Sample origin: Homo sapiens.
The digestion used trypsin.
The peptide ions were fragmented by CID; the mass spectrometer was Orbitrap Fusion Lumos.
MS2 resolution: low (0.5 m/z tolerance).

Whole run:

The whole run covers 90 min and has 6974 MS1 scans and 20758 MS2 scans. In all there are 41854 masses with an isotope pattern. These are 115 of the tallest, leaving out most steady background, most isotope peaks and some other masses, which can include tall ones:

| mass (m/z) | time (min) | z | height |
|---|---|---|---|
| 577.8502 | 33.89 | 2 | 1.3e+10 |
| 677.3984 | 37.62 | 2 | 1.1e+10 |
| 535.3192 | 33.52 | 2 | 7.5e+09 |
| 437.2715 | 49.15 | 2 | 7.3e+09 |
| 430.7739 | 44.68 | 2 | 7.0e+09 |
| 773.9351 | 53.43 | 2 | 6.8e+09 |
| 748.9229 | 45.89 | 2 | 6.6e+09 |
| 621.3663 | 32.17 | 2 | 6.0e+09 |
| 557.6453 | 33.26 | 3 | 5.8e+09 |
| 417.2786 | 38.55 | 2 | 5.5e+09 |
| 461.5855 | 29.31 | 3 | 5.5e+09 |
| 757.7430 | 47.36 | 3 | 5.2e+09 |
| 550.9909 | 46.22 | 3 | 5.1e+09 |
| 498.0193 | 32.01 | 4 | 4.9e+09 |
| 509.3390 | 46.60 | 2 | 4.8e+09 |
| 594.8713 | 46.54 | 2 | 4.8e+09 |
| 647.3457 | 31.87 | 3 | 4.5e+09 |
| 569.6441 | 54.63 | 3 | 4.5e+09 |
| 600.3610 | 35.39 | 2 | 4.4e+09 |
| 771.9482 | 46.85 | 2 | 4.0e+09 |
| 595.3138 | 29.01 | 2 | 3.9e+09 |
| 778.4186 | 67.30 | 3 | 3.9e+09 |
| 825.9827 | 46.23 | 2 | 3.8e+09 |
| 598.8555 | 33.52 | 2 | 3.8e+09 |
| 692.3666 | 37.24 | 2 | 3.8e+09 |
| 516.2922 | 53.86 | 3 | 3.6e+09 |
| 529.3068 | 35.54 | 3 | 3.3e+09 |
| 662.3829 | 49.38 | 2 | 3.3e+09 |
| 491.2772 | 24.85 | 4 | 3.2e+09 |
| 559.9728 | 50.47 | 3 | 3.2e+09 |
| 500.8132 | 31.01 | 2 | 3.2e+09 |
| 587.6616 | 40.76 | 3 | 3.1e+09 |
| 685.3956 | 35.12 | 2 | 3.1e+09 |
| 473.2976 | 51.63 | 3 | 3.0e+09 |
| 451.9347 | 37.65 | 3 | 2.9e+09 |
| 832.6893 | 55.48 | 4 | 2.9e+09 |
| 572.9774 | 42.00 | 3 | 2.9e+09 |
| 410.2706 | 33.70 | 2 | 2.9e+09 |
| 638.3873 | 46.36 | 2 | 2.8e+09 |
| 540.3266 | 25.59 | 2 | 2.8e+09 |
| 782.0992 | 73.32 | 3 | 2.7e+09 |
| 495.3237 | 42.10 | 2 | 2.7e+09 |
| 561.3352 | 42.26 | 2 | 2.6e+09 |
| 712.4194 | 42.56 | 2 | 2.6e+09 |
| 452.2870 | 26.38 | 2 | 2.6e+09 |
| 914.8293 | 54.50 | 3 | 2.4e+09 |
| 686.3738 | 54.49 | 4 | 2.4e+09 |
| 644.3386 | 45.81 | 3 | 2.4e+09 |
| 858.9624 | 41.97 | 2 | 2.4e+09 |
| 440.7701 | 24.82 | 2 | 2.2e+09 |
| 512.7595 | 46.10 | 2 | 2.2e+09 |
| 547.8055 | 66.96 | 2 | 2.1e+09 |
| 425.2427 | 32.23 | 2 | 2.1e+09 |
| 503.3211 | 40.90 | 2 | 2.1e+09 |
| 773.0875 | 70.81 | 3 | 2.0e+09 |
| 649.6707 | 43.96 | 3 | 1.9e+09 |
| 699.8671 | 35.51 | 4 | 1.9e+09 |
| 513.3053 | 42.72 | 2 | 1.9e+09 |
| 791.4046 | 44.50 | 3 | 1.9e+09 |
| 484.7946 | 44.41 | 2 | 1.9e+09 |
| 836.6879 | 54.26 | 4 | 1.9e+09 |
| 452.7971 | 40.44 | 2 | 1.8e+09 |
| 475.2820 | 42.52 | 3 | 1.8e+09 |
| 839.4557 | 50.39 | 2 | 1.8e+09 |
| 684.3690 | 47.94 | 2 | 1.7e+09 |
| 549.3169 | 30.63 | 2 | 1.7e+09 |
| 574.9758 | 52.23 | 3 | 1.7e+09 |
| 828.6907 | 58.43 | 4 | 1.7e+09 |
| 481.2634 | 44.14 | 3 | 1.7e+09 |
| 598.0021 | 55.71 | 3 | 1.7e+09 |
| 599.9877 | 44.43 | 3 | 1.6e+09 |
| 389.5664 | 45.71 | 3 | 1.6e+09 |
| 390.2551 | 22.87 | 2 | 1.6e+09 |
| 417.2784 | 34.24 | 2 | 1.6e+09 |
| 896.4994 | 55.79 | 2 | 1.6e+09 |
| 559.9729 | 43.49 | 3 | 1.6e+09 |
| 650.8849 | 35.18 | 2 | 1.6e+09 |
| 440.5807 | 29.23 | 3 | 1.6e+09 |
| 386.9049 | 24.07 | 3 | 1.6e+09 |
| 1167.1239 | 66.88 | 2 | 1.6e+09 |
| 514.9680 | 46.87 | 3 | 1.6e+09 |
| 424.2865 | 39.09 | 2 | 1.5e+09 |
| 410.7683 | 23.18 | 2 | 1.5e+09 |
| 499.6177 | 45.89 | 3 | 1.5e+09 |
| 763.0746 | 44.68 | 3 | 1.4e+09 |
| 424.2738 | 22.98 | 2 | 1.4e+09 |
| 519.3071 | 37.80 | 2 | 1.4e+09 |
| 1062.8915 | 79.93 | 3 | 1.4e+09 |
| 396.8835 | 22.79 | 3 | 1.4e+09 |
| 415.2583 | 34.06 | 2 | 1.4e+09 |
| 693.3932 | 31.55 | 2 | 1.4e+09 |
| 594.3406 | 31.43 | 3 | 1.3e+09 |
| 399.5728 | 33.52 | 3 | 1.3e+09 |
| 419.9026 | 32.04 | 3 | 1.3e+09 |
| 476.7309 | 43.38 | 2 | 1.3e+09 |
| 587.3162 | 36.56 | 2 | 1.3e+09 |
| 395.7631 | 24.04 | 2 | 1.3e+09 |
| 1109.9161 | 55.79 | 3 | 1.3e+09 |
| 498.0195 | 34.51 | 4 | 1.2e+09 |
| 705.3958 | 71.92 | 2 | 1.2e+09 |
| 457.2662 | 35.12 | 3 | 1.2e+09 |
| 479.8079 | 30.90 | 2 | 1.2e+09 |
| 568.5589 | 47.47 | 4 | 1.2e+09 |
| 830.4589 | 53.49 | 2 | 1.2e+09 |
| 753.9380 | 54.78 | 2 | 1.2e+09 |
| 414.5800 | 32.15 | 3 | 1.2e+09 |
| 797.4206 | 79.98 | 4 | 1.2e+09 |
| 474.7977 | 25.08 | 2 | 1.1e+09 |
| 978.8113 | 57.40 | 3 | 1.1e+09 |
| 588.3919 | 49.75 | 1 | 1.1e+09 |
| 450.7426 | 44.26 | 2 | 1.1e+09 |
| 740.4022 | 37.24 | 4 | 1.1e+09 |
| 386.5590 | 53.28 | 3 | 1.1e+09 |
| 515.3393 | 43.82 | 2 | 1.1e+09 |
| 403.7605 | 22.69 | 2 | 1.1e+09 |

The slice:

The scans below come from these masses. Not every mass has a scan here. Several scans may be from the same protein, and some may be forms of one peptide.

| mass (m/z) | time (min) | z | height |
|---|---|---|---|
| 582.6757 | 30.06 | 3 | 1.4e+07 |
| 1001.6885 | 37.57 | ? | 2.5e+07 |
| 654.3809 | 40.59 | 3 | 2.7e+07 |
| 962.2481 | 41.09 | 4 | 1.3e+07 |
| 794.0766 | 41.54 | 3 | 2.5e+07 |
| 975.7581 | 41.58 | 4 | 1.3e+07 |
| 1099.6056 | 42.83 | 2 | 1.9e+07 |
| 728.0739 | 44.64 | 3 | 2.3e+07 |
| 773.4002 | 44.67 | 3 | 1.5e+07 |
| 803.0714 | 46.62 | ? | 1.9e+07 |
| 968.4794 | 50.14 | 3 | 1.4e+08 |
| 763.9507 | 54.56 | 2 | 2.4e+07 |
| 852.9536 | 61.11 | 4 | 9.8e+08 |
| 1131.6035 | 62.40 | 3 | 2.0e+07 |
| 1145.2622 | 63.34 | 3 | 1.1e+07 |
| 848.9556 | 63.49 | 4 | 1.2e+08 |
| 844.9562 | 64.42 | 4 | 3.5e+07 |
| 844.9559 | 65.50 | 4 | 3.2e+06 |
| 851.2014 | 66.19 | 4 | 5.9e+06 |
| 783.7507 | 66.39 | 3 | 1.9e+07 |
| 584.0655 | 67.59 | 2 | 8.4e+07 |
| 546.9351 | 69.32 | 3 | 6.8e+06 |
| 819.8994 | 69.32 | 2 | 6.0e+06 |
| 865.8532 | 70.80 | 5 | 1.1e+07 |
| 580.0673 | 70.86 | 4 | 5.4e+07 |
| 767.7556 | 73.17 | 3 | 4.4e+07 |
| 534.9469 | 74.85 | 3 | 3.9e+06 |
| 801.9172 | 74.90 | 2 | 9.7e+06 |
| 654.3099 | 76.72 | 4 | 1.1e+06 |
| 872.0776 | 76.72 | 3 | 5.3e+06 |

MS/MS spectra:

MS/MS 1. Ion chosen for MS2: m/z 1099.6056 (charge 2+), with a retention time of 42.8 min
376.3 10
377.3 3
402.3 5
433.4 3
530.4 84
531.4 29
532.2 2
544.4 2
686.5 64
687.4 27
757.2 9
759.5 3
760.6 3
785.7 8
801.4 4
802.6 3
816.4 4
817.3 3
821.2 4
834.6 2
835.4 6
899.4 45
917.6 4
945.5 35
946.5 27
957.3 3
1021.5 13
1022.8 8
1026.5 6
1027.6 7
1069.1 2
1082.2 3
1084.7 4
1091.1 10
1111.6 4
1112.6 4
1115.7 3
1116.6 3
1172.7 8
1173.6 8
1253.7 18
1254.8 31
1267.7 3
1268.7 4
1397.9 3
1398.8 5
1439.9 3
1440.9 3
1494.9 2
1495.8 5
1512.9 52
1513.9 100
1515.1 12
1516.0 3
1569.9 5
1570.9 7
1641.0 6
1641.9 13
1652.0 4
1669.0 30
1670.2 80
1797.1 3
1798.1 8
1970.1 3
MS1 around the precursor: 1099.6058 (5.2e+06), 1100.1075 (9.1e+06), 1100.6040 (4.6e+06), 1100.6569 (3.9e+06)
Peak annotations: 376.3: y1, 377.3: y1 iso1, 402.3: b2, 433.4: y2, 530.4: y3, 531.4: y3 iso1, 686.5: y5, 687.4: y5 iso1, 757.2: b12^2, 759.5: b3, 801.4: y6, 816.4: b4, 899.4: y15^2, 917.6: a5, 945.5: b5, 946.5: b5 iso1, 1026.5: y9, 1115.7: b7, 1172.7: b8, 1253.7: y12, 1397.9: b11, 1439.9: y14, 1440.9: y14 iso1, 1494.9: b12-18, 1495.8: b12-17, 1512.9: b12, 1569.9: b13, 1641.0: a14, 1669.0: b14, 1797.1: y15
Shortlist:
1. [TMT6plex]-GDK[TMT6plex]GEP[Oxidation]GGPGADGVPGK[TMT6plex], probability 70%

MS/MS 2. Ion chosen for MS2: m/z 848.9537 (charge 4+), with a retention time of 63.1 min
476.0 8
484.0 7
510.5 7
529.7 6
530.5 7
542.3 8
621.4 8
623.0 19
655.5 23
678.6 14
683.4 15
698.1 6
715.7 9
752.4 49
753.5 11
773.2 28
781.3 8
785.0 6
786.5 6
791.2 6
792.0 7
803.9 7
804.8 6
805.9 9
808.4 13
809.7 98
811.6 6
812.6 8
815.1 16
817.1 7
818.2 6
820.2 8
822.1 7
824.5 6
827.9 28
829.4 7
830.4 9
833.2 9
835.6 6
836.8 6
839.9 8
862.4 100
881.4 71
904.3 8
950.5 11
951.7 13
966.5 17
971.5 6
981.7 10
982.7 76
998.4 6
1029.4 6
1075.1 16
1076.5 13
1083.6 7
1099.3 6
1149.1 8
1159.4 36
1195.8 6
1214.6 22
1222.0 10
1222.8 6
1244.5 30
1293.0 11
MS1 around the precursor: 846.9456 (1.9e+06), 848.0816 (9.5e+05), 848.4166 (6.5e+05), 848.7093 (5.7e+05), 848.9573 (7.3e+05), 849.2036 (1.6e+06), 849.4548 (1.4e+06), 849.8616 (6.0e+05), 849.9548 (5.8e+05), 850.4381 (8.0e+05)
Peak annotations: 542.3: b4, 621.4: b5-18, 623.0: b12^2, 655.5: y19^3, 683.4: y7, 752.4: b6, 753.5: b6 iso1, 773.2: y23^3, 839.9: y16^2, 862.4: y26^3, 881.4: y27^3, 950.5: y10, 982.7: y19^2, 1075.1: y21^2, 1076.5: b10, 1149.1: b21-18^2, 1159.4: y23^2, 1222.0: b23^2, 1244.5: b12 or y25^2, 1293.0: y26^2
Shortlist:
1. [TMT6plex]-GPTGPIGPP[Oxidation]GPAGQP[Oxidation]GDK[TMT6plex]GEGGAPGLP[Oxidation]GIAGPR, probability 20%
2. [TMT6plex]-GPTGPIGPP[Oxidation]GPAGQPGDK[TMT6plex]GEGGAP[Oxidation]GLP[Oxidation]GIAGPR, probability 10%

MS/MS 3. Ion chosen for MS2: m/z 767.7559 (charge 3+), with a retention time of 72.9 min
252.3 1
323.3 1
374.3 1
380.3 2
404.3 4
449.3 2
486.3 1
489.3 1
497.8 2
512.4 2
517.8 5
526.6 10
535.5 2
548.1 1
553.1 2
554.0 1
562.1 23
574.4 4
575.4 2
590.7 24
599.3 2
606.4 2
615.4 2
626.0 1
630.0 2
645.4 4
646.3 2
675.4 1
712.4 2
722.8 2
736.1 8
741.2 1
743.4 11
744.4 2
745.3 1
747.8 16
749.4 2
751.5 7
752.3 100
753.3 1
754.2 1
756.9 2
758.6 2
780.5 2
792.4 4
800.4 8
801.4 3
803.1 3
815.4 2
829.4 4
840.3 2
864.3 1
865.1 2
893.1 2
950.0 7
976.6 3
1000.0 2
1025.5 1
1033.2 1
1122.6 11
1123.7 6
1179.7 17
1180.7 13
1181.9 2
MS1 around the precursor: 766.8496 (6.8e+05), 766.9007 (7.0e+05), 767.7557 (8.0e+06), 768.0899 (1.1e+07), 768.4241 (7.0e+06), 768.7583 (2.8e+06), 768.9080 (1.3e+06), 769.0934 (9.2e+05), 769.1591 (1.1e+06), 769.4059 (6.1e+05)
Peak annotations: 404.3: y4, 449.3: b8^2, 526.6: b10^2, 562.1: b11^2, 574.4: y6, 590.7: y13^2, 615.4: b5, 743.4: b6, 744.4: b6 iso1, 751.5: y17^2, 800.4: b7, 801.4: b7 iso1, 815.4: y9, 893.1: b19^2, 976.6: b9-18, 1122.6: b11, 1123.7: b11 iso1, 1179.7: y13, 1180.7: y13 iso1
Shortlist:
1. [TMT6plex]-GSP[Oxidation]GAQGPPGAPGPLGIAGITGAR, probability 70%

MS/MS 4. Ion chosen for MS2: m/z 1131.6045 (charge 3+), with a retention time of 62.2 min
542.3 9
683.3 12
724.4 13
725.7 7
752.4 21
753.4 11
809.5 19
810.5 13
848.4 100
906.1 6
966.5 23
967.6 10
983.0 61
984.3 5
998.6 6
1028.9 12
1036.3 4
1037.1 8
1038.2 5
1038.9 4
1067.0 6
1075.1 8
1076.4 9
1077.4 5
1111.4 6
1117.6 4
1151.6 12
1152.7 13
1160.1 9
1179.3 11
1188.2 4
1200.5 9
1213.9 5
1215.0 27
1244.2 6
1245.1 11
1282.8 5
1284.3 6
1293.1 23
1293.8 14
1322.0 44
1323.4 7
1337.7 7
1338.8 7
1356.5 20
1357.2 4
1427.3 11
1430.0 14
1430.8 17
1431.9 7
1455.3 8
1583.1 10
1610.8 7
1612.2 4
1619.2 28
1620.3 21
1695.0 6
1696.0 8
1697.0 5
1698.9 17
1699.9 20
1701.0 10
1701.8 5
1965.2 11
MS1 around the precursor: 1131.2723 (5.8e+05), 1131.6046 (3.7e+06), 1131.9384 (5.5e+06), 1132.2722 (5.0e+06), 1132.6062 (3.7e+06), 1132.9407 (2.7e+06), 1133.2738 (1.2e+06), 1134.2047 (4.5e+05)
Peak annotations: 542.3: b4, 683.3: y7, 724.4: a6, 752.4: b6, 753.4: b6 iso1, 809.5: b7, 848.4: y16^2, 966.5: y10, 967.6: y10 iso1, 1028.9: b18^2, 1036.3: y32^3, 1075.1: y21^2, 1151.6: y13, 1244.2: y25^2, 1293.1: y26^2, 1337.7: y15, 1695.0: y16, 1698.9: b17, 1699.9: b17 iso1
Shortlist:
1. [TMT6plex]-GPTGPIGPP[Oxidation]GPAGQPGDK[TMT6plex]GEGGAP[Oxidation]GLP[Oxidation]GIAGPR, probability 35%

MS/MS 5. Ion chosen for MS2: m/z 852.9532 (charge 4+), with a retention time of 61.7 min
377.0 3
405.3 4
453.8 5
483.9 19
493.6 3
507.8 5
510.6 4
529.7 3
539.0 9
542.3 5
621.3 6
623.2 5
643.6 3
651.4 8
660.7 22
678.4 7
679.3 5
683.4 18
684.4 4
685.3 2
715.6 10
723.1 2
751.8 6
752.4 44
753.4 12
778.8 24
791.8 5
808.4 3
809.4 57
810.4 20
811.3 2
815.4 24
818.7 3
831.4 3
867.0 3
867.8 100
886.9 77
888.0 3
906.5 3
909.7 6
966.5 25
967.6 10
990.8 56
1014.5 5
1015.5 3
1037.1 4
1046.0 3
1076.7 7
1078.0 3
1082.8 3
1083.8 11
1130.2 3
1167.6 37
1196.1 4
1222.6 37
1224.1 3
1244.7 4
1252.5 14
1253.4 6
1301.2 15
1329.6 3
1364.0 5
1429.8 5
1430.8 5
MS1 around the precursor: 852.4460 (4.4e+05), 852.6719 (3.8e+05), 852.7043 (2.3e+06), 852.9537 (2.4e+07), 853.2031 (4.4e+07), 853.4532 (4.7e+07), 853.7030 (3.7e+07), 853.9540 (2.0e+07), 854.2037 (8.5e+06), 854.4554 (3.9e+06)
Peak annotations: 483.9: y10^2, 539.0: b10^2 or y12-18^2, 542.3: b4, 621.3: b5-18, 660.7: y19^3, 683.4: y7, 684.4: y7 iso1, 715.6: b14^2, 752.4: b6, 753.4: b6 iso1, 778.8: y23^3, 809.4: b7, 810.4: b7 iso1, 867.8: y26^3, 886.9: y27^3, 906.5: b8, 966.5: y10, 967.6: y10 iso1, 990.8: y19^2, 1167.6: y23^2, 1244.7: b12, 1252.5: y25^2, 1429.8: b14, 1430.8: b14 iso1
Shortlist:
1. [TMT6plex]-GPTGPIGPP[Oxidation]GPAGQP[Oxidation]GDK[TMT6plex]GEGGAP[Oxidation]GLP[Oxidation]GIAGPR, probability 35%

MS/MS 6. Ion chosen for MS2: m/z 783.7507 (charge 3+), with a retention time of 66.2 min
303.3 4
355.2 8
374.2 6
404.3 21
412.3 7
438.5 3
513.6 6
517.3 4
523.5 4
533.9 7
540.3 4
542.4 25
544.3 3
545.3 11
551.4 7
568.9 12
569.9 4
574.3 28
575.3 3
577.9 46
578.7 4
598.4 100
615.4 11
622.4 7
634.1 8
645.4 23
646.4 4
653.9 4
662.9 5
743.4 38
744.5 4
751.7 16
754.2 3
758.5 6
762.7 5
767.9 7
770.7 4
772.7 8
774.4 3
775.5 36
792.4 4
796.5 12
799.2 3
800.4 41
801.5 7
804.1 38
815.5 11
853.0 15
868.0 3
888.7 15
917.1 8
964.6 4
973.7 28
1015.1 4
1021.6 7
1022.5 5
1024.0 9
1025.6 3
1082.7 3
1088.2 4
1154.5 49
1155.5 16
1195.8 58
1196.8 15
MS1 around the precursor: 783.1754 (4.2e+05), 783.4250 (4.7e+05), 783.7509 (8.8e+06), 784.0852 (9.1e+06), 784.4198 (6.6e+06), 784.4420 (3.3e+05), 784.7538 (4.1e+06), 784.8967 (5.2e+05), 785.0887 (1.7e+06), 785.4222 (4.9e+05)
Peak annotations: 303.3: y3, 374.2: b2, 404.3: y4, 517.3: y5, 544.3: b4, 574.3: y6, 575.3: y6 iso1, 577.9: b11^2, 598.4: y13^2, 615.4: b5, 634.1: y14^2, 645.4: y7, 646.4: y7 iso1, 743.4: b6, 744.5: b6 iso1, 758.5: y8, 767.9: b15^2, 775.5: y17^2, 796.5: b16^2, 800.4: b7, 801.5: b7 iso1, 804.1: y18^2, 815.5: y9, 853.0: b17^2, 868.0: y19^2, 888.7: b18^2, 917.1: b19^2, 964.6: b20-18^2, 973.7: b20^2, 1015.1: b21-18^2, 1024.0: b21^2, 1025.6: y11, 1082.7: y12, 1088.2: b23^2, 1154.5: b11, 1155.5: b11 iso1, 1195.8: y13, 1196.8: y13 iso1
Shortlist:
1. [TMT6plex]-GSP[Oxidation]GAQGP[Oxidation]P[Oxidation]GAP[Oxidation]GPLGIAGITGAR, probability 70%

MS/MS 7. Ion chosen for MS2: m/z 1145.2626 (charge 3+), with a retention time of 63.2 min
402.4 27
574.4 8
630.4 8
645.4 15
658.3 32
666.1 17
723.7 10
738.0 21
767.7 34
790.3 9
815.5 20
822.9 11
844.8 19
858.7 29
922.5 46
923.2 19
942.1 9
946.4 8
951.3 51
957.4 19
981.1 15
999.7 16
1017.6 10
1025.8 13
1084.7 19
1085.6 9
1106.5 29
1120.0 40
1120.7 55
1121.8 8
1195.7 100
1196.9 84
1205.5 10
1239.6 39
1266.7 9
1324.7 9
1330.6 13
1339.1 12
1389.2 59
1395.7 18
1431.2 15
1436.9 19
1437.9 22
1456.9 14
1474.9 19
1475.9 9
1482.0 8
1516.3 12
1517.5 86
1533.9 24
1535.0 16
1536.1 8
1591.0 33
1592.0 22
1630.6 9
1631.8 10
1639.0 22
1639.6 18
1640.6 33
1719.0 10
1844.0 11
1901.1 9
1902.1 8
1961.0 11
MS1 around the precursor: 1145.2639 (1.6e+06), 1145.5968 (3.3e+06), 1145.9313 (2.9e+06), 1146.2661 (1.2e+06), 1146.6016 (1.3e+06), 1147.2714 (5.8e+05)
Peak annotations: nothing assigned
Shortlist: no confident match

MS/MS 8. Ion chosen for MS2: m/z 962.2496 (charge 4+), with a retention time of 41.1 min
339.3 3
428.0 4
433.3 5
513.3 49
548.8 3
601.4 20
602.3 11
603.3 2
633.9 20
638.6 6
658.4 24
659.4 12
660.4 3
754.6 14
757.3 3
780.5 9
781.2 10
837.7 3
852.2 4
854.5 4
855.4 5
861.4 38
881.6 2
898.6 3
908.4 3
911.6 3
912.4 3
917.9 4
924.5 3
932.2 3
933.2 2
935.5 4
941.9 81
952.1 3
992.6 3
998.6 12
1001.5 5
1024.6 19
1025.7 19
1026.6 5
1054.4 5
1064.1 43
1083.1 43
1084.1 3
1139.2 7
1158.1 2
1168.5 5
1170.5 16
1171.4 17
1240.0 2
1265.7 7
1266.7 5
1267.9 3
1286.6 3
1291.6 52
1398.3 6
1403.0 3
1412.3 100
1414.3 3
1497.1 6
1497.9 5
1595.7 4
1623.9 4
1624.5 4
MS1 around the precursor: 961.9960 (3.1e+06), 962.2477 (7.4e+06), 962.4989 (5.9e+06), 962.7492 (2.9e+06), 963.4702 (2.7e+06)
Peak annotations: 433.3: y2, 513.3: y9^2, 601.4: y4, 658.4: y5, 659.4: y5 iso1, 757.3: y6, 854.5: y7, 911.6: y8, 932.2: y19^2, 941.9: b27^3, 998.6: b29^3, 1024.6: y9
Shortlist:
1. [TMT6plex]-DGSPGGK[TMT6plex]GDRGENGSPGAPGAPGHPGPP[Oxidation]GPVGPAGK[TMT6plex], probability 35%

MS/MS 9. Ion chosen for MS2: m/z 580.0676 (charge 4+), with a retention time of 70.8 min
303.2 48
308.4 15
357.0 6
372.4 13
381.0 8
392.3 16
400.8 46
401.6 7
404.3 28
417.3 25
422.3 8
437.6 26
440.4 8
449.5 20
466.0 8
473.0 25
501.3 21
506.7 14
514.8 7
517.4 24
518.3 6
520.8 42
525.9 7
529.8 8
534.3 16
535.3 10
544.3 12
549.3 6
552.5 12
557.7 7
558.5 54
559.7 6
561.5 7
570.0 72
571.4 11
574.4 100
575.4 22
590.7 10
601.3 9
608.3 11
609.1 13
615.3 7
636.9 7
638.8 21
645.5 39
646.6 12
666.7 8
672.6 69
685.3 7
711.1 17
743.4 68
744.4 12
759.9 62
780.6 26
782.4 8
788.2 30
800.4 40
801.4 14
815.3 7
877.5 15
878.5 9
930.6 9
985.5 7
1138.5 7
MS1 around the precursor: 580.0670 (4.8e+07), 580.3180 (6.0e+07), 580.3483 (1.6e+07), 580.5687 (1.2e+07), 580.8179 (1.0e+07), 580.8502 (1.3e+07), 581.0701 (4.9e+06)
Peak annotations: 303.2: y3, 308.4: b5^2, 372.4: b6^2, 400.8: b7^2, 404.3: y4, 449.5: b8^2, 517.4: y5, 518.3: y5 iso1, 544.3: b4, 570.0: b11^2, 574.4: y6, 575.4: y6 iso1, 590.7: y13^2, 615.3: b5, 645.5: y7, 646.6: y7 iso1, 711.1: y16^2, 743.4: b6, 744.4: b6 iso1, 759.9: y17^2, 780.6: b16^2, 782.4: b7-18, 788.2: y18^2, 800.4: b7, 801.4: b7 iso1, 1138.5: b11
Shortlist:
1. [TMT6plex]-GSP[Oxidation]GAQGPP[Oxidation]GAPGPLGIAGITGAR, probability 65%

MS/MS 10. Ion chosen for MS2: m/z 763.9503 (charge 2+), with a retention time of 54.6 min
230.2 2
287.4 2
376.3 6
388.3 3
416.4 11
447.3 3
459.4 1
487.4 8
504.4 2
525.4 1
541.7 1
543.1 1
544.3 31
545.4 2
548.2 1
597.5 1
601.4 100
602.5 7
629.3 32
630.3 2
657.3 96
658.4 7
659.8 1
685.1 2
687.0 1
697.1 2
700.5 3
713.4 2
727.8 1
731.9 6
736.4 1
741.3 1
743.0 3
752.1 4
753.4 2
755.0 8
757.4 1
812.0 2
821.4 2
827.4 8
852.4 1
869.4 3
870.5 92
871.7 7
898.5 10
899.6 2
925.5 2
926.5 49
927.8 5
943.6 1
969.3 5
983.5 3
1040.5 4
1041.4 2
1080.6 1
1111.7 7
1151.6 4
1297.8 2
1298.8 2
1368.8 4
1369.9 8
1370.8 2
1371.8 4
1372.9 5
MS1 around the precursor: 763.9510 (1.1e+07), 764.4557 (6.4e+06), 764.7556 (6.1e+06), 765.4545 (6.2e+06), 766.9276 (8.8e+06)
Peak annotations: 287.4: b1, 376.3: y1, 388.3: a2, 416.4: b2, 447.3: y2, 504.4: y3, 544.3: b4, 545.4: b4 iso1, 601.4: y4, 602.5: y4 iso1, 629.3: a5, 657.3: b5, 658.4: b5 iso1, 700.5: y5, 755.0: p-18^2, 827.4: b7, 870.5: y7, 898.5: a8, 926.5: b8, 983.5: y8, 1080.6: b10, 1111.7: y10, 1151.6: b11
Shortlist:
1. [TMT6plex]-GEAGIP[Oxidation]GVPGAK[TMT6plex], probability 90%

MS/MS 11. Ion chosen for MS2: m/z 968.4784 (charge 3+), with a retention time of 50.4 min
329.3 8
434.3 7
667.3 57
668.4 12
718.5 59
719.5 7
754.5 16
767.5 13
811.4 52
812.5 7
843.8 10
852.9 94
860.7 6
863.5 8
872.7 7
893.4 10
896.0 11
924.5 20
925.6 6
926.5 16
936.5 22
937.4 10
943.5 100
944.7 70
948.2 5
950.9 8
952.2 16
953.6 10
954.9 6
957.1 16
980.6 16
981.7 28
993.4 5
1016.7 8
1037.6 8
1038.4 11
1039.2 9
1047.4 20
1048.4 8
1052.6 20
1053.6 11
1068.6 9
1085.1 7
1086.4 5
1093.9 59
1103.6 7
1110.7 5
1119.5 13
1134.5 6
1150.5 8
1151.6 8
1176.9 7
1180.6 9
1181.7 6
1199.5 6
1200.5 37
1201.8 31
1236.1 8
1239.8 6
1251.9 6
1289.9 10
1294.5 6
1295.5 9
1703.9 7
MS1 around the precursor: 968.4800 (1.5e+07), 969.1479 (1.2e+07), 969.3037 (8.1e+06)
Peak annotations: 329.3: y3, 434.3: b2, 667.3: y7, 668.4: y7 iso1, 718.5: b5, 719.5: b5 iso1, 754.5: y8, 767.5: y17^2, 811.4: y9, 812.5: y9 iso1, 852.9: y19^2, 896.0: y20^2, 924.5: y10, 925.6: y10 iso1, 926.5: b8-17 or b18^2, 943.5: b8, 944.7: b8 iso1, 954.9: b19^2, 1016.7: y23^2, 1047.4: b21^2, 1052.6: y12, 1053.6: y12 iso1, 1093.9: y25^2, 1119.5: b23^2, 1150.5: y26^2, 1180.6: y13, 1181.7: y13 iso1, 1200.5: b11, 1236.1: y28^2, 1703.9: y19
Shortlist:
1. [TMT6plex]-GFP[Oxidation]GNPGAP[Oxidation]GSP[Oxidation]GPAGQQGAIGSP[Oxidation]GPAGPR, probability 65%

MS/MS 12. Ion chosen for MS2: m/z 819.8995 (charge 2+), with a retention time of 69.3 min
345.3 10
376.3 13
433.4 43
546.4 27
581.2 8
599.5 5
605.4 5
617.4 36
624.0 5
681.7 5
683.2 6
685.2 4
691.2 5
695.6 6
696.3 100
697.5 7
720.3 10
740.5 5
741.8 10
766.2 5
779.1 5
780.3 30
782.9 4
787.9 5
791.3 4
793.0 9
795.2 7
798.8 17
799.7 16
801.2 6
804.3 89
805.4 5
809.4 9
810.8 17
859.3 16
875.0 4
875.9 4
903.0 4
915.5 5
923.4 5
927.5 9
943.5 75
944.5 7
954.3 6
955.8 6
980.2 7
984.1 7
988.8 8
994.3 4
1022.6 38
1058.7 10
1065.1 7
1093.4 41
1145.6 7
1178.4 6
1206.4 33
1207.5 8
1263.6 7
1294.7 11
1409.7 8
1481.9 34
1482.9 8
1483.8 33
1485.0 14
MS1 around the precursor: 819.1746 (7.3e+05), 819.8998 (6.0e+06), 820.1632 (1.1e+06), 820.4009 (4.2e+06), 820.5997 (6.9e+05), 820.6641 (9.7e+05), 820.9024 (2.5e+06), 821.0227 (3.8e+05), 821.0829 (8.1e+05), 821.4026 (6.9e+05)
Peak annotations: 345.3: b1, 376.3: y1, 433.4: y2, 546.4: y3, 581.2: b3, 599.5: y4-18, 617.4: y4, 696.3: b4, 780.3: y5, 810.8: p-18^2, 859.3: b5, 943.5: y6, 944.5: y6 iso1, 994.3: a6, 1022.6: b6, 1058.7: y7, 1093.4: b7, 1145.6: y8, 1178.4: a8, 1206.4: b8, 1207.5: b8 iso1, 1263.6: b9, 1294.7: y9
Shortlist:
1. [TMT6plex]-DC[Methylthio]SDYYAIGK[TMT6plex], probability 99%

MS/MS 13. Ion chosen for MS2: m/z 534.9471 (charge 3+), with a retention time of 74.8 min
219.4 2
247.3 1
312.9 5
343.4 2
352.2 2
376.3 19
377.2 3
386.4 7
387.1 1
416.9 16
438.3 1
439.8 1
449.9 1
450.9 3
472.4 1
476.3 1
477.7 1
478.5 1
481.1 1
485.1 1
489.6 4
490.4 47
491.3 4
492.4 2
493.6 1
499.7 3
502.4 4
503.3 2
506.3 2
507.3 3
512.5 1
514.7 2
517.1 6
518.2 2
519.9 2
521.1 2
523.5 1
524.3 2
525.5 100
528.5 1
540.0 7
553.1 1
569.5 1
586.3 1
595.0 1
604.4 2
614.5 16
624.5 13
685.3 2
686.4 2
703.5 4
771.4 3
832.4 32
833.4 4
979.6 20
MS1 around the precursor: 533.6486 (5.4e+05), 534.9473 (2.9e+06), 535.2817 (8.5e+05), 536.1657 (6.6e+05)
Peak annotations: 312.9: y3^2, 376.3: y1, 377.2: y1 iso1, 386.4: y4^2, 416.9: b6^2, 450.9: y5^2, 490.4: b7^2, 507.3: y2-18, 525.5: y2, 540.0: b8^2, 604.4: b4, 614.5: b9^2, 624.5: y3, 703.5: b5, 771.4: y4, 832.4: b6, 833.4: b6 iso1, 979.6: b7
Shortlist:
1. [TMT6plex]-TGESVEFVC[Methylthio]K[TMT6plex], probability 99%

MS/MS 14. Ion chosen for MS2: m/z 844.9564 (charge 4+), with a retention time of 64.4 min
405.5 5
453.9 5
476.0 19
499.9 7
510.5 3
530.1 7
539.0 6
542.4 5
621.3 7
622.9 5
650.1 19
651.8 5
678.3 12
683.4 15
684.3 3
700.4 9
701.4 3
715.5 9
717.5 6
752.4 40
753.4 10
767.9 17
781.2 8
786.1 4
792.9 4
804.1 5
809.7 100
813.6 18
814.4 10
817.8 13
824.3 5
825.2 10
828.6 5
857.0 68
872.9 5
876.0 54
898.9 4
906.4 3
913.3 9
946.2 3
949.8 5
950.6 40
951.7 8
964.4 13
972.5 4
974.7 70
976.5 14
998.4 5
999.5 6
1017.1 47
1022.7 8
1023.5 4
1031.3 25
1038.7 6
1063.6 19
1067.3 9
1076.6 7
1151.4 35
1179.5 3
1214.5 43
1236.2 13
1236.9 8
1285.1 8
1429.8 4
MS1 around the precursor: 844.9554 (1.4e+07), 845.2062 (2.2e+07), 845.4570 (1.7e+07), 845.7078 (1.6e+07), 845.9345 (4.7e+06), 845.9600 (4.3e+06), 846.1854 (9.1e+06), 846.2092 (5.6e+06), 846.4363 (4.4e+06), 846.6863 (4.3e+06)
Peak annotations: 476.0: y10^2, 542.4: b4, 621.3: b5-18, 650.1: y19^3, 683.4: y7, 684.3: y7 iso1, 715.5: b14^2, 752.4: b6, 753.4: b6 iso1, 767.9: y23^3, 857.0: y26^3, 876.0: y27^3, 906.4: b8, 950.6: y10, 951.7: y10 iso1, 974.7: y19^2, 1031.3: y32^3, 1038.7: y20^2, 1067.3: y21^2, 1076.6: b10, 1151.4: y23^2, 1214.5: b23^2, 1236.2: y25^2, 1285.1: y26^2, 1429.8: b14
Shortlist:
1. [TMT6plex]-GPTGPIGPP[Oxidation]GPAGQPGDK[TMT6plex]GEGGAPGLP[Oxidation]GIAGPR, probability 35%

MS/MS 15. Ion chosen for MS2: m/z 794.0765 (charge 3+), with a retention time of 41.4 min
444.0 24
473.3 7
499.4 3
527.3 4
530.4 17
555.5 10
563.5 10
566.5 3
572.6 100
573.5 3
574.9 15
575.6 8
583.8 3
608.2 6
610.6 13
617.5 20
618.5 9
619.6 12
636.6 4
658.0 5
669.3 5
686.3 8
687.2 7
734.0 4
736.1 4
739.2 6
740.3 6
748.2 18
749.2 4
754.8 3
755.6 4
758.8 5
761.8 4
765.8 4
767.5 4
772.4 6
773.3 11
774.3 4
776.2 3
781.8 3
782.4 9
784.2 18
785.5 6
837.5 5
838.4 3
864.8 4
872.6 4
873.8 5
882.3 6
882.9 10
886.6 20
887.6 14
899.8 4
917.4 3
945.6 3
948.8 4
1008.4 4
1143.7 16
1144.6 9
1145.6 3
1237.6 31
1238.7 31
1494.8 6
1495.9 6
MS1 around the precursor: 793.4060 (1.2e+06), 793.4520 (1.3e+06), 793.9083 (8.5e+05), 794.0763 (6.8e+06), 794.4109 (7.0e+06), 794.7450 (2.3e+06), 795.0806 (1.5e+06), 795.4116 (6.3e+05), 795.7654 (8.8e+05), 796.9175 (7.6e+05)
Peak annotations: 444.0: y7^2, 473.3: y2, 499.4: b3, 530.4: y3, 555.5: b10^2, 572.6: y10^2, 574.9: b11-18^2, 583.8: b11^2, 610.6: b12-18^2, 617.5: y4, 618.5: y4 iso1, 619.6: b12^2, 636.6: y12^2, 748.2: b15^2, 755.6: y6-18, 772.4: y15^2, 773.3: y6, 774.3: y6 iso1, 837.5: b7, 838.4: b7 iso1, 882.9: b18^2, 886.6: y7, 887.6: y7 iso1, 945.6: b20-18^2, 1008.4: b9, 1143.7: y10, 1144.6: y10 iso1, 1237.6: b12, 1494.8: b15, 1495.9: b15 iso1
Shortlist:
1. [TMT6plex]-DGPP[Oxidation]GPAGNTGAP[Oxidation]GSP[Oxidation]GVSGPK[TMT6plex], probability 70%

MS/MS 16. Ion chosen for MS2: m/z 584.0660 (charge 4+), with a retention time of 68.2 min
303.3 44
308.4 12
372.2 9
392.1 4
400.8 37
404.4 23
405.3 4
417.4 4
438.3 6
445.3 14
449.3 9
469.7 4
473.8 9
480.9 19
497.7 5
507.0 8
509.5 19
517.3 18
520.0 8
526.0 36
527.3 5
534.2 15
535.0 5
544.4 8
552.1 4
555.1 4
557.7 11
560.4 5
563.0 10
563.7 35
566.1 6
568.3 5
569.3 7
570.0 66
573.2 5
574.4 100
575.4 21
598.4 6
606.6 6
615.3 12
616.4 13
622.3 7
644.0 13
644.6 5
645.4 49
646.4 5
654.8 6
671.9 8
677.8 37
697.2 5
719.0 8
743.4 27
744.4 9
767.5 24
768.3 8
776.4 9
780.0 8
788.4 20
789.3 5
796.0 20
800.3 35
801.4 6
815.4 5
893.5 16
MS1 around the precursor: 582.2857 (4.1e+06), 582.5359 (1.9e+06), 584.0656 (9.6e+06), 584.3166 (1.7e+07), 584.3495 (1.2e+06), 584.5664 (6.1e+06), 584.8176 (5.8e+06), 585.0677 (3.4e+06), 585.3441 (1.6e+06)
Peak annotations: 303.3: y3, 400.8: b7^2, 404.4: y4, 405.3: y4 iso1, 517.3: y5, 544.4: b4, 570.0: b11^2, 574.4: y6, 575.4: y6 iso1, 615.3: b5, 645.4: y7, 646.4: y7 iso1, 654.8: b13^2, 719.0: y16^2, 743.4: b6, 744.4: b6 iso1, 767.5: y17^2, 788.4: b16^2, 796.0: y18^2, 800.3: b7, 801.4: b7 iso1, 815.4: y9
Shortlist:
1. [TMT6plex]-GSP[Oxidation]GAQGPP[Oxidation]GAP[Oxidation]GPLGIAGITGAR, probability 65%

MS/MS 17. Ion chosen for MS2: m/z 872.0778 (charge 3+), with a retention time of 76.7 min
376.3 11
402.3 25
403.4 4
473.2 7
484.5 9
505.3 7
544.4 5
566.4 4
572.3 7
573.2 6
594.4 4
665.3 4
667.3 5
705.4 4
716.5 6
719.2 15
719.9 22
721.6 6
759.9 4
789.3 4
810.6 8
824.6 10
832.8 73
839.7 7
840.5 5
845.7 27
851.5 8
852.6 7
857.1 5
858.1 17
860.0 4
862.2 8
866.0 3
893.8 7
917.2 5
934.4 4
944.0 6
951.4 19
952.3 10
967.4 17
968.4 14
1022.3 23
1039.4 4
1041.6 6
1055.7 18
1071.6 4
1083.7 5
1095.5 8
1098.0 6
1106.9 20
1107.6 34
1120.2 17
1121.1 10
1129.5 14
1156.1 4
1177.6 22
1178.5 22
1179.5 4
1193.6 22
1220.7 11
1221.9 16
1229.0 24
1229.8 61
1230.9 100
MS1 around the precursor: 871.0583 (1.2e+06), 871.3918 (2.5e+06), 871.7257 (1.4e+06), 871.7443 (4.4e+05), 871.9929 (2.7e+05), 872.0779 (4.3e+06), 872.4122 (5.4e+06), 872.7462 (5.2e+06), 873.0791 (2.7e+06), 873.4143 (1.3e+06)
Peak annotations: 376.3: y1, 402.3: b2, 403.4: b2 iso1, 473.2: b3, 484.5: y6^2, 505.3: y2, 544.4: a4, 572.3: b4, 667.3: y9^2, 719.2: b11^2, 824.6: b13^2, 832.8: y12^2, 951.4: b7, 952.3: b7 iso1, 967.4: y6, 1022.3: y15^2, 1055.7: b17^2, 1071.6: y16^2, 1095.5: b9, 1098.0: y17-18^2, 1106.9: y17^2, 1120.2: b18^2, 1177.6: y8
Shortlist:
1. [TMT6plex]-GDAVC[Methylthio]TESGWRPLPSC[Methylthio]EEK[TMT6plex], probability 99%

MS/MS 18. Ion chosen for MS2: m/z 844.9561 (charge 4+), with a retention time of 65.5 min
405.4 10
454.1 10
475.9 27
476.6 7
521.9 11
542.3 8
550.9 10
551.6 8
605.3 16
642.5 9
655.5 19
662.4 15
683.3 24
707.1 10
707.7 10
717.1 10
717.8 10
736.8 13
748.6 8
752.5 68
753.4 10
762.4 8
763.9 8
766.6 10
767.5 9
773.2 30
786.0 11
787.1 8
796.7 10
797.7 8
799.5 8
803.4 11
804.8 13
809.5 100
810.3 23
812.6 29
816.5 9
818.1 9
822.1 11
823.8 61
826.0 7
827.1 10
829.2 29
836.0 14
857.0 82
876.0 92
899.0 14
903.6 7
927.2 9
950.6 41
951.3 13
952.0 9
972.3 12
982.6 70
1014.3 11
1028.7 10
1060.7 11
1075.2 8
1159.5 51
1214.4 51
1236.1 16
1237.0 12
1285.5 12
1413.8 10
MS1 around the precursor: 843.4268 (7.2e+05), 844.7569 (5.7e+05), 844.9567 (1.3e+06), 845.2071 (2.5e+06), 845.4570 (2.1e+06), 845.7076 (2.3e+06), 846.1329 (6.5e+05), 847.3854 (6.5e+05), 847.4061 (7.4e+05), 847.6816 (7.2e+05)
Peak annotations: 475.9: y10^2, 542.3: b4, 655.5: y19^3, 683.3: y7, 752.5: b6, 753.4: b6 iso1, 763.9: b15^2, 796.7: y8, 809.5: b7, 810.3: b7 iso1, 857.0: y26^3, 876.0: y27^3, 950.6: y10, 982.6: y19^2, 1028.7: b18^2, 1060.7: b10, 1075.2: y21^2, 1159.5: y23^2, 1214.4: b23^2, 1236.1: y25^2, 1413.8: b14
Shortlist:
1. [TMT6plex]-GPTGPIGPPGPAGQP[Oxidation]GDK[TMT6plex]GEGGAPGLP[Oxidation]GIAGPR, probability 35%

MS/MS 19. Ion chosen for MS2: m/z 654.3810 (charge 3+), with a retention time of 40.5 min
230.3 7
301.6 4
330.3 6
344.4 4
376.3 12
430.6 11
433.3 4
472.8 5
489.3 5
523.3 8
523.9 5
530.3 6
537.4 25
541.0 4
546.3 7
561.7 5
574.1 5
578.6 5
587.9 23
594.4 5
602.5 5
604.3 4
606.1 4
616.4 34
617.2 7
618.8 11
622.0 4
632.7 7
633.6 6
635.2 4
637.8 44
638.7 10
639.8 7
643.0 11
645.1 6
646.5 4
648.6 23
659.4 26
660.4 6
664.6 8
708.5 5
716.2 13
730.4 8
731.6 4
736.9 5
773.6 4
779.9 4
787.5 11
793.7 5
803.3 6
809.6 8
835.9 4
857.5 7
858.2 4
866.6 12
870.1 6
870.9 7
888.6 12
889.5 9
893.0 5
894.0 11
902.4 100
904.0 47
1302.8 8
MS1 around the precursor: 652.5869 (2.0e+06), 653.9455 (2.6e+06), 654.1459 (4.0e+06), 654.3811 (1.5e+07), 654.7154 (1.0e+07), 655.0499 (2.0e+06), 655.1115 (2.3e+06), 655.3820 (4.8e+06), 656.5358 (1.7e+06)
Peak annotations: 330.3: y4^2, 344.4: b1, 376.3: y1, 472.8: b5^2, 489.3: y2, 530.3: b3, 537.4: b6^2, 587.9: b7^2, 616.4: b8^2, 643.0: b9-18^2, 648.6: p-18^3, 659.4: y4, 660.4: y4 iso1, 716.2: y10^2, 736.9: b11^2, 787.5: y6, 809.6: y12^2, 888.6: y7, 1302.8: b9
Shortlist:
1. [TMT6plex]-NGEK[TMT6plex]GETGAP[Oxidation]GLK[TMT6plex], probability 90%

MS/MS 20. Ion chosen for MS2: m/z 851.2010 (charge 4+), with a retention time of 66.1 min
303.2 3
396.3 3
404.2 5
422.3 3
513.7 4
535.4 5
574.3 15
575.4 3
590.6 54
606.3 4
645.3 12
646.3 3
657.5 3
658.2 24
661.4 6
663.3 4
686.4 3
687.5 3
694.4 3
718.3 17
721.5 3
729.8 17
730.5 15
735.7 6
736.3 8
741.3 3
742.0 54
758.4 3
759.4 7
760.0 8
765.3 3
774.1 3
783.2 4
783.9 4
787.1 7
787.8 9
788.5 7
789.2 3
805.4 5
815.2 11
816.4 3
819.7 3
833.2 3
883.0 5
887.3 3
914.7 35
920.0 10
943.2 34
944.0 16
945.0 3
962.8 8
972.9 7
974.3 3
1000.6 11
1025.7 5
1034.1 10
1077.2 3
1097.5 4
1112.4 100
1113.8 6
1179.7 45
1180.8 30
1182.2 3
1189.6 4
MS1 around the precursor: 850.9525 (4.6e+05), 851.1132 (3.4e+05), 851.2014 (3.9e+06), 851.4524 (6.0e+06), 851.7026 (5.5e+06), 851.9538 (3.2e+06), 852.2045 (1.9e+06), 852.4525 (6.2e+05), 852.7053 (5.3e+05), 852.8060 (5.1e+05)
Peak annotations: 303.2: y3, 404.2: y4, 574.3: y6, 575.4: y6 iso1, 590.6: y13^2, 645.3: y7, 646.3: y7 iso1, 658.2: b5, 729.8: b11^2, 758.4: y8, 759.4: y17^2, 787.8: y18^2, 815.2: b13^2 or y9, 914.7: b15^2, 943.2: b16^2, 1025.7: y11, 1112.4: b20^2, 1179.7: y13, 1180.8: y13 iso1
Shortlist:
1. [TMT6plex]-GDAGQP[Oxidation]GEK[TMT6plex]GSP[Oxidation]GAQGPP[Oxidation]GAPGPLGIAGITGAR, probability 35%

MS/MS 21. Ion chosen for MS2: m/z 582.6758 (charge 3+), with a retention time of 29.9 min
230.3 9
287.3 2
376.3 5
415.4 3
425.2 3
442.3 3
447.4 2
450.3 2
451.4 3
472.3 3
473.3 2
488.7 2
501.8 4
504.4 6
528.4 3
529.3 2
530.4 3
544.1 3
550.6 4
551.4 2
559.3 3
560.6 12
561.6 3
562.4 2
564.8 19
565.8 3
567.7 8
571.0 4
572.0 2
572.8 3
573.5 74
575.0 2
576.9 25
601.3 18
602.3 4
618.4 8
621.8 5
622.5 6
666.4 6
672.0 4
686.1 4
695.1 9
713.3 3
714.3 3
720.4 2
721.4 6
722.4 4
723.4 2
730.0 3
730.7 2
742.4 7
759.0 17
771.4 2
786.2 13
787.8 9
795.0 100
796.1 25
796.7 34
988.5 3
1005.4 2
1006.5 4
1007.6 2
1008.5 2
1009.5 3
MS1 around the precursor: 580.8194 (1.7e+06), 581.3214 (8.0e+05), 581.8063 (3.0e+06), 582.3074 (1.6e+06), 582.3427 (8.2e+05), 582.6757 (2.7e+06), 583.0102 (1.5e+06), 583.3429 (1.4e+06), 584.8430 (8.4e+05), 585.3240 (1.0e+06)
Peak annotations: 287.3: b1, 376.3: y1, 415.4: b3, 447.4: y2, 472.3: b4, 504.4: y3, 564.8: b8^2, 573.5: y7^2, 576.9: p-18^3, 601.3: b5, 602.3: b5 iso1, 618.4: y4, 686.1: b11^2, 771.4: b7
Shortlist:
1. [TMT6plex]-GGAGEP[Oxidation]GK[TMT6plex]NGAK[TMT6plex], probability 75%

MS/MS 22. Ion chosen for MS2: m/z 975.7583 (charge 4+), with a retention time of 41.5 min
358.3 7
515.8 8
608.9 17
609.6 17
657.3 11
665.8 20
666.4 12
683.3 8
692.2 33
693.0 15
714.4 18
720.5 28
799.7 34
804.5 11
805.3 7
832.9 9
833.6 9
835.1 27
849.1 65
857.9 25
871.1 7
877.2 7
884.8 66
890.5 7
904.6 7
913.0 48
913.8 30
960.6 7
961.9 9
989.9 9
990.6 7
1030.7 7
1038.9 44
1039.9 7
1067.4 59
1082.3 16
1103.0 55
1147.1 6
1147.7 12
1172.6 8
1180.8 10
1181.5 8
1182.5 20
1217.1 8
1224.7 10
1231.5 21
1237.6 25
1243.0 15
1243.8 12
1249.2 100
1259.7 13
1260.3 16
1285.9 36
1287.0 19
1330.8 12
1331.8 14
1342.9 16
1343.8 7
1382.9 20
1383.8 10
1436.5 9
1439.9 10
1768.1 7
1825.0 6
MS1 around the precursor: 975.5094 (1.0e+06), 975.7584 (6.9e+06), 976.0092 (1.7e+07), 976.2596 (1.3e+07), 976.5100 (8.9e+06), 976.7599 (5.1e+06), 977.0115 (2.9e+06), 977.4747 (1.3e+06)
Peak annotations: nothing assigned
Shortlist: unidentified

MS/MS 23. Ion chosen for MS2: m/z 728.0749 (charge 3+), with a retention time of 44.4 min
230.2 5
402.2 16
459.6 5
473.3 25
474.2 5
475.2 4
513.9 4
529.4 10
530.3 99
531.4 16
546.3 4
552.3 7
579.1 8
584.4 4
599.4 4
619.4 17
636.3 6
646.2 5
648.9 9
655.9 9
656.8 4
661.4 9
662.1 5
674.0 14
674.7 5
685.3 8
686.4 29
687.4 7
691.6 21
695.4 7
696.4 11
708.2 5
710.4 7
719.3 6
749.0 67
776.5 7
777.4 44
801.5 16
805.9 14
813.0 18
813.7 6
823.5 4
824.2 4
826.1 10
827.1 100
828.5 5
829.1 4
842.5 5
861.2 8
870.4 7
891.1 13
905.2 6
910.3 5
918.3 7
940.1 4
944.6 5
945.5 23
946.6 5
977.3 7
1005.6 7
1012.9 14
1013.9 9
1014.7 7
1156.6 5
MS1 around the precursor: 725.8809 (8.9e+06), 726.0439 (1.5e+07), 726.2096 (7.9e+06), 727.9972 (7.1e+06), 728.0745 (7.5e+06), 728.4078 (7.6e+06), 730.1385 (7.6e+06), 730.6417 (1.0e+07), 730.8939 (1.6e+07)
Peak annotations: 402.2: b2, 473.3: b5^2, 513.9: y9^2, 530.3: y3, 531.4: y3 iso1, 579.1: b8^2, 619.4: y12^2, 655.9: b10^2, 686.4: y5, 687.4: y5 iso1, 691.6: b11^2, 749.0: b12^2, 777.4: b13^2, 801.5: y6, 827.1: b14^2, 891.1: y15^2, 945.5: b5, 946.6: b5 iso1, 1156.6: b8
Shortlist:
1. [TMT6plex]-GDK[TMT6plex]GEPGGPGADGVPGK[TMT6plex], probability 99%

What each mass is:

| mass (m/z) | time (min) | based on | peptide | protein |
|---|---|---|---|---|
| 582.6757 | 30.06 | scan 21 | [TMT6plex]-GGAGEP[Oxidation]GK[TMT6plex]NGAK[TMT6plex] (uncertain) | COL3A1, if the peptide is right |
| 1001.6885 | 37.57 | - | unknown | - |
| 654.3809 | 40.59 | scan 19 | [TMT6plex]-NGEK[TMT6plex]GETGAP[Oxidation]GLK[TMT6plex] | COL3A1 |
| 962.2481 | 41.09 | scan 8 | [TMT6plex]-DGSPGGK[TMT6plex]GDRGENGSPGAPGAPGHPGPP[Oxidation]GPVGPAGK[TMT6plex] (only a guess) | COL3A1, if the peptide is right |
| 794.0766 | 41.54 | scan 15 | [TMT6plex]-DGPP[Oxidation]GPAGNTGAP[Oxidation]GSP[Oxidation]GVSGPK[TMT6plex] (uncertain) | COL3A1, if the peptide is right |
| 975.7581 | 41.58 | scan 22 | unknown | - |
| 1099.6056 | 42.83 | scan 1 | [TMT6plex]-GDK[TMT6plex]GEP[Oxidation]GGPGADGVPGK[TMT6plex] (uncertain) | COL3A1, if the peptide is right |
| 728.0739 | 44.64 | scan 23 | [TMT6plex]-GDK[TMT6plex]GEPGGPGADGVPGK[TMT6plex] | COL3A1 |
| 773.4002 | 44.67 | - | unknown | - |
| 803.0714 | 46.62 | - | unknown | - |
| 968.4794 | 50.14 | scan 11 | [TMT6plex]-GFP[Oxidation]GNPGAP[Oxidation]GSP[Oxidation]GPAGQQGAIGSP[Oxidation]GPAGPR (uncertain) | COL3A1, if the peptide is right |
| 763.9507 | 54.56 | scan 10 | [TMT6plex]-GEAGIP[Oxidation]GVPGAK[TMT6plex] | COL3A1 |
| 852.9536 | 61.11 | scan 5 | [TMT6plex]-GPTGPIGPP[Oxidation]GPAGQP[Oxidation]GDK[TMT6plex]GEGGAP[Oxidation]GLP[Oxidation]GIAGPR (only a guess) | COL3A1, if the peptide is right |
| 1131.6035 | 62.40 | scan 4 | [TMT6plex]-GPTGPIGPP[Oxidation]GPAGQPGDK[TMT6plex]GEGGAP[Oxidation]GLP[Oxidation]GIAGPR (only a guess) | COL3A1, if the peptide is right |
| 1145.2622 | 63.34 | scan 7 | unknown | - |
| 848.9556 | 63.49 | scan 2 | [TMT6plex]-GPTGPIGPP[Oxidation]GPAGQP[Oxidation]GDK[TMT6plex]GEGGAPGLP[Oxidation]GIAGPR (only a guess) | COL3A1, if the peptide is right |
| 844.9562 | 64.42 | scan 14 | [TMT6plex]-GPTGPIGPP[Oxidation]GPAGQPGDK[TMT6plex]GEGGAPGLP[Oxidation]GIAGPR (only a guess) | COL3A1, if the peptide is right |
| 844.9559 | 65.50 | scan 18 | [TMT6plex]-GPTGPIGPPGPAGQP[Oxidation]GDK[TMT6plex]GEGGAPGLP[Oxidation]GIAGPR (only a guess) | COL3A1, if the peptide is right |
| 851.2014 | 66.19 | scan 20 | [TMT6plex]-GDAGQP[Oxidation]GEK[TMT6plex]GSP[Oxidation]GAQGPP[Oxidation]GAPGPLGIAGITGAR (only a guess) | COL3A1, if the peptide is right |
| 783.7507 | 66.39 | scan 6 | [TMT6plex]-GSP[Oxidation]GAQGP[Oxidation]P[Oxidation]GAP[Oxidation]GPLGIAGITGAR (uncertain) | COL3A1, if the peptide is right |
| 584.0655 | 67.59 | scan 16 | [TMT6plex]-GSP[Oxidation]GAQGPP[Oxidation]GAP[Oxidation]GPLGIAGITGAR (uncertain) | COL3A1, if the peptide is right |
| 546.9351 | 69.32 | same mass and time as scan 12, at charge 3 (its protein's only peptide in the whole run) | [TMT6plex]-DC[Methylthio]SDYYAIGK[TMT6plex] | FGL2 (rests on one peptide) |
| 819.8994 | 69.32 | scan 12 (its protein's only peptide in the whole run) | [TMT6plex]-DC[Methylthio]SDYYAIGK[TMT6plex] | FGL2 (rests on one peptide) |
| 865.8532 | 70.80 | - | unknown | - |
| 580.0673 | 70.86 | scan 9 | [TMT6plex]-GSP[Oxidation]GAQGPP[Oxidation]GAPGPLGIAGITGAR (uncertain) | COL3A1, if the peptide is right |
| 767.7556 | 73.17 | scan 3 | [TMT6plex]-GSP[Oxidation]GAQGPPGAPGPLGIAGITGAR (uncertain) | COL3A1, if the peptide is right |
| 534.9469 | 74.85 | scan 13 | [TMT6plex]-TGESVEFVC[Methylthio]K[TMT6plex] | CFH |
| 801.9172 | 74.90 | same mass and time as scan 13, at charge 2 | [TMT6plex]-TGESVEFVC[Methylthio]K[TMT6plex] | CFH |
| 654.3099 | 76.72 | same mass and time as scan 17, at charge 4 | [TMT6plex]-GDAVC[Methylthio]TESGWRPLPSC[Methylthio]EEK[TMT6plex] | CFH |
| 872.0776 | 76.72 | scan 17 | [TMT6plex]-GDAVC[Methylthio]TESGWRPLPSC[Methylthio]EEK[TMT6plex] | CFH |

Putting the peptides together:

- Scans 10, 19 and 23: 3 peptides of Collagen alpha-1(III) chain (COL3A1, P02461). These scans cover residues 272-284, 450-461 and 741-757 of its 1466 residues. Scans 1, 2, 3, 4, 5, 6, 8, 9, 11, 14, 15, 16, 18, 20 and 21 may belong here too.
- Scans 13 and 17: 2 peptides of Complement factor H (CFH, P08603). These scans cover residues 247-265 and 1193-1202 of its 1231 residues.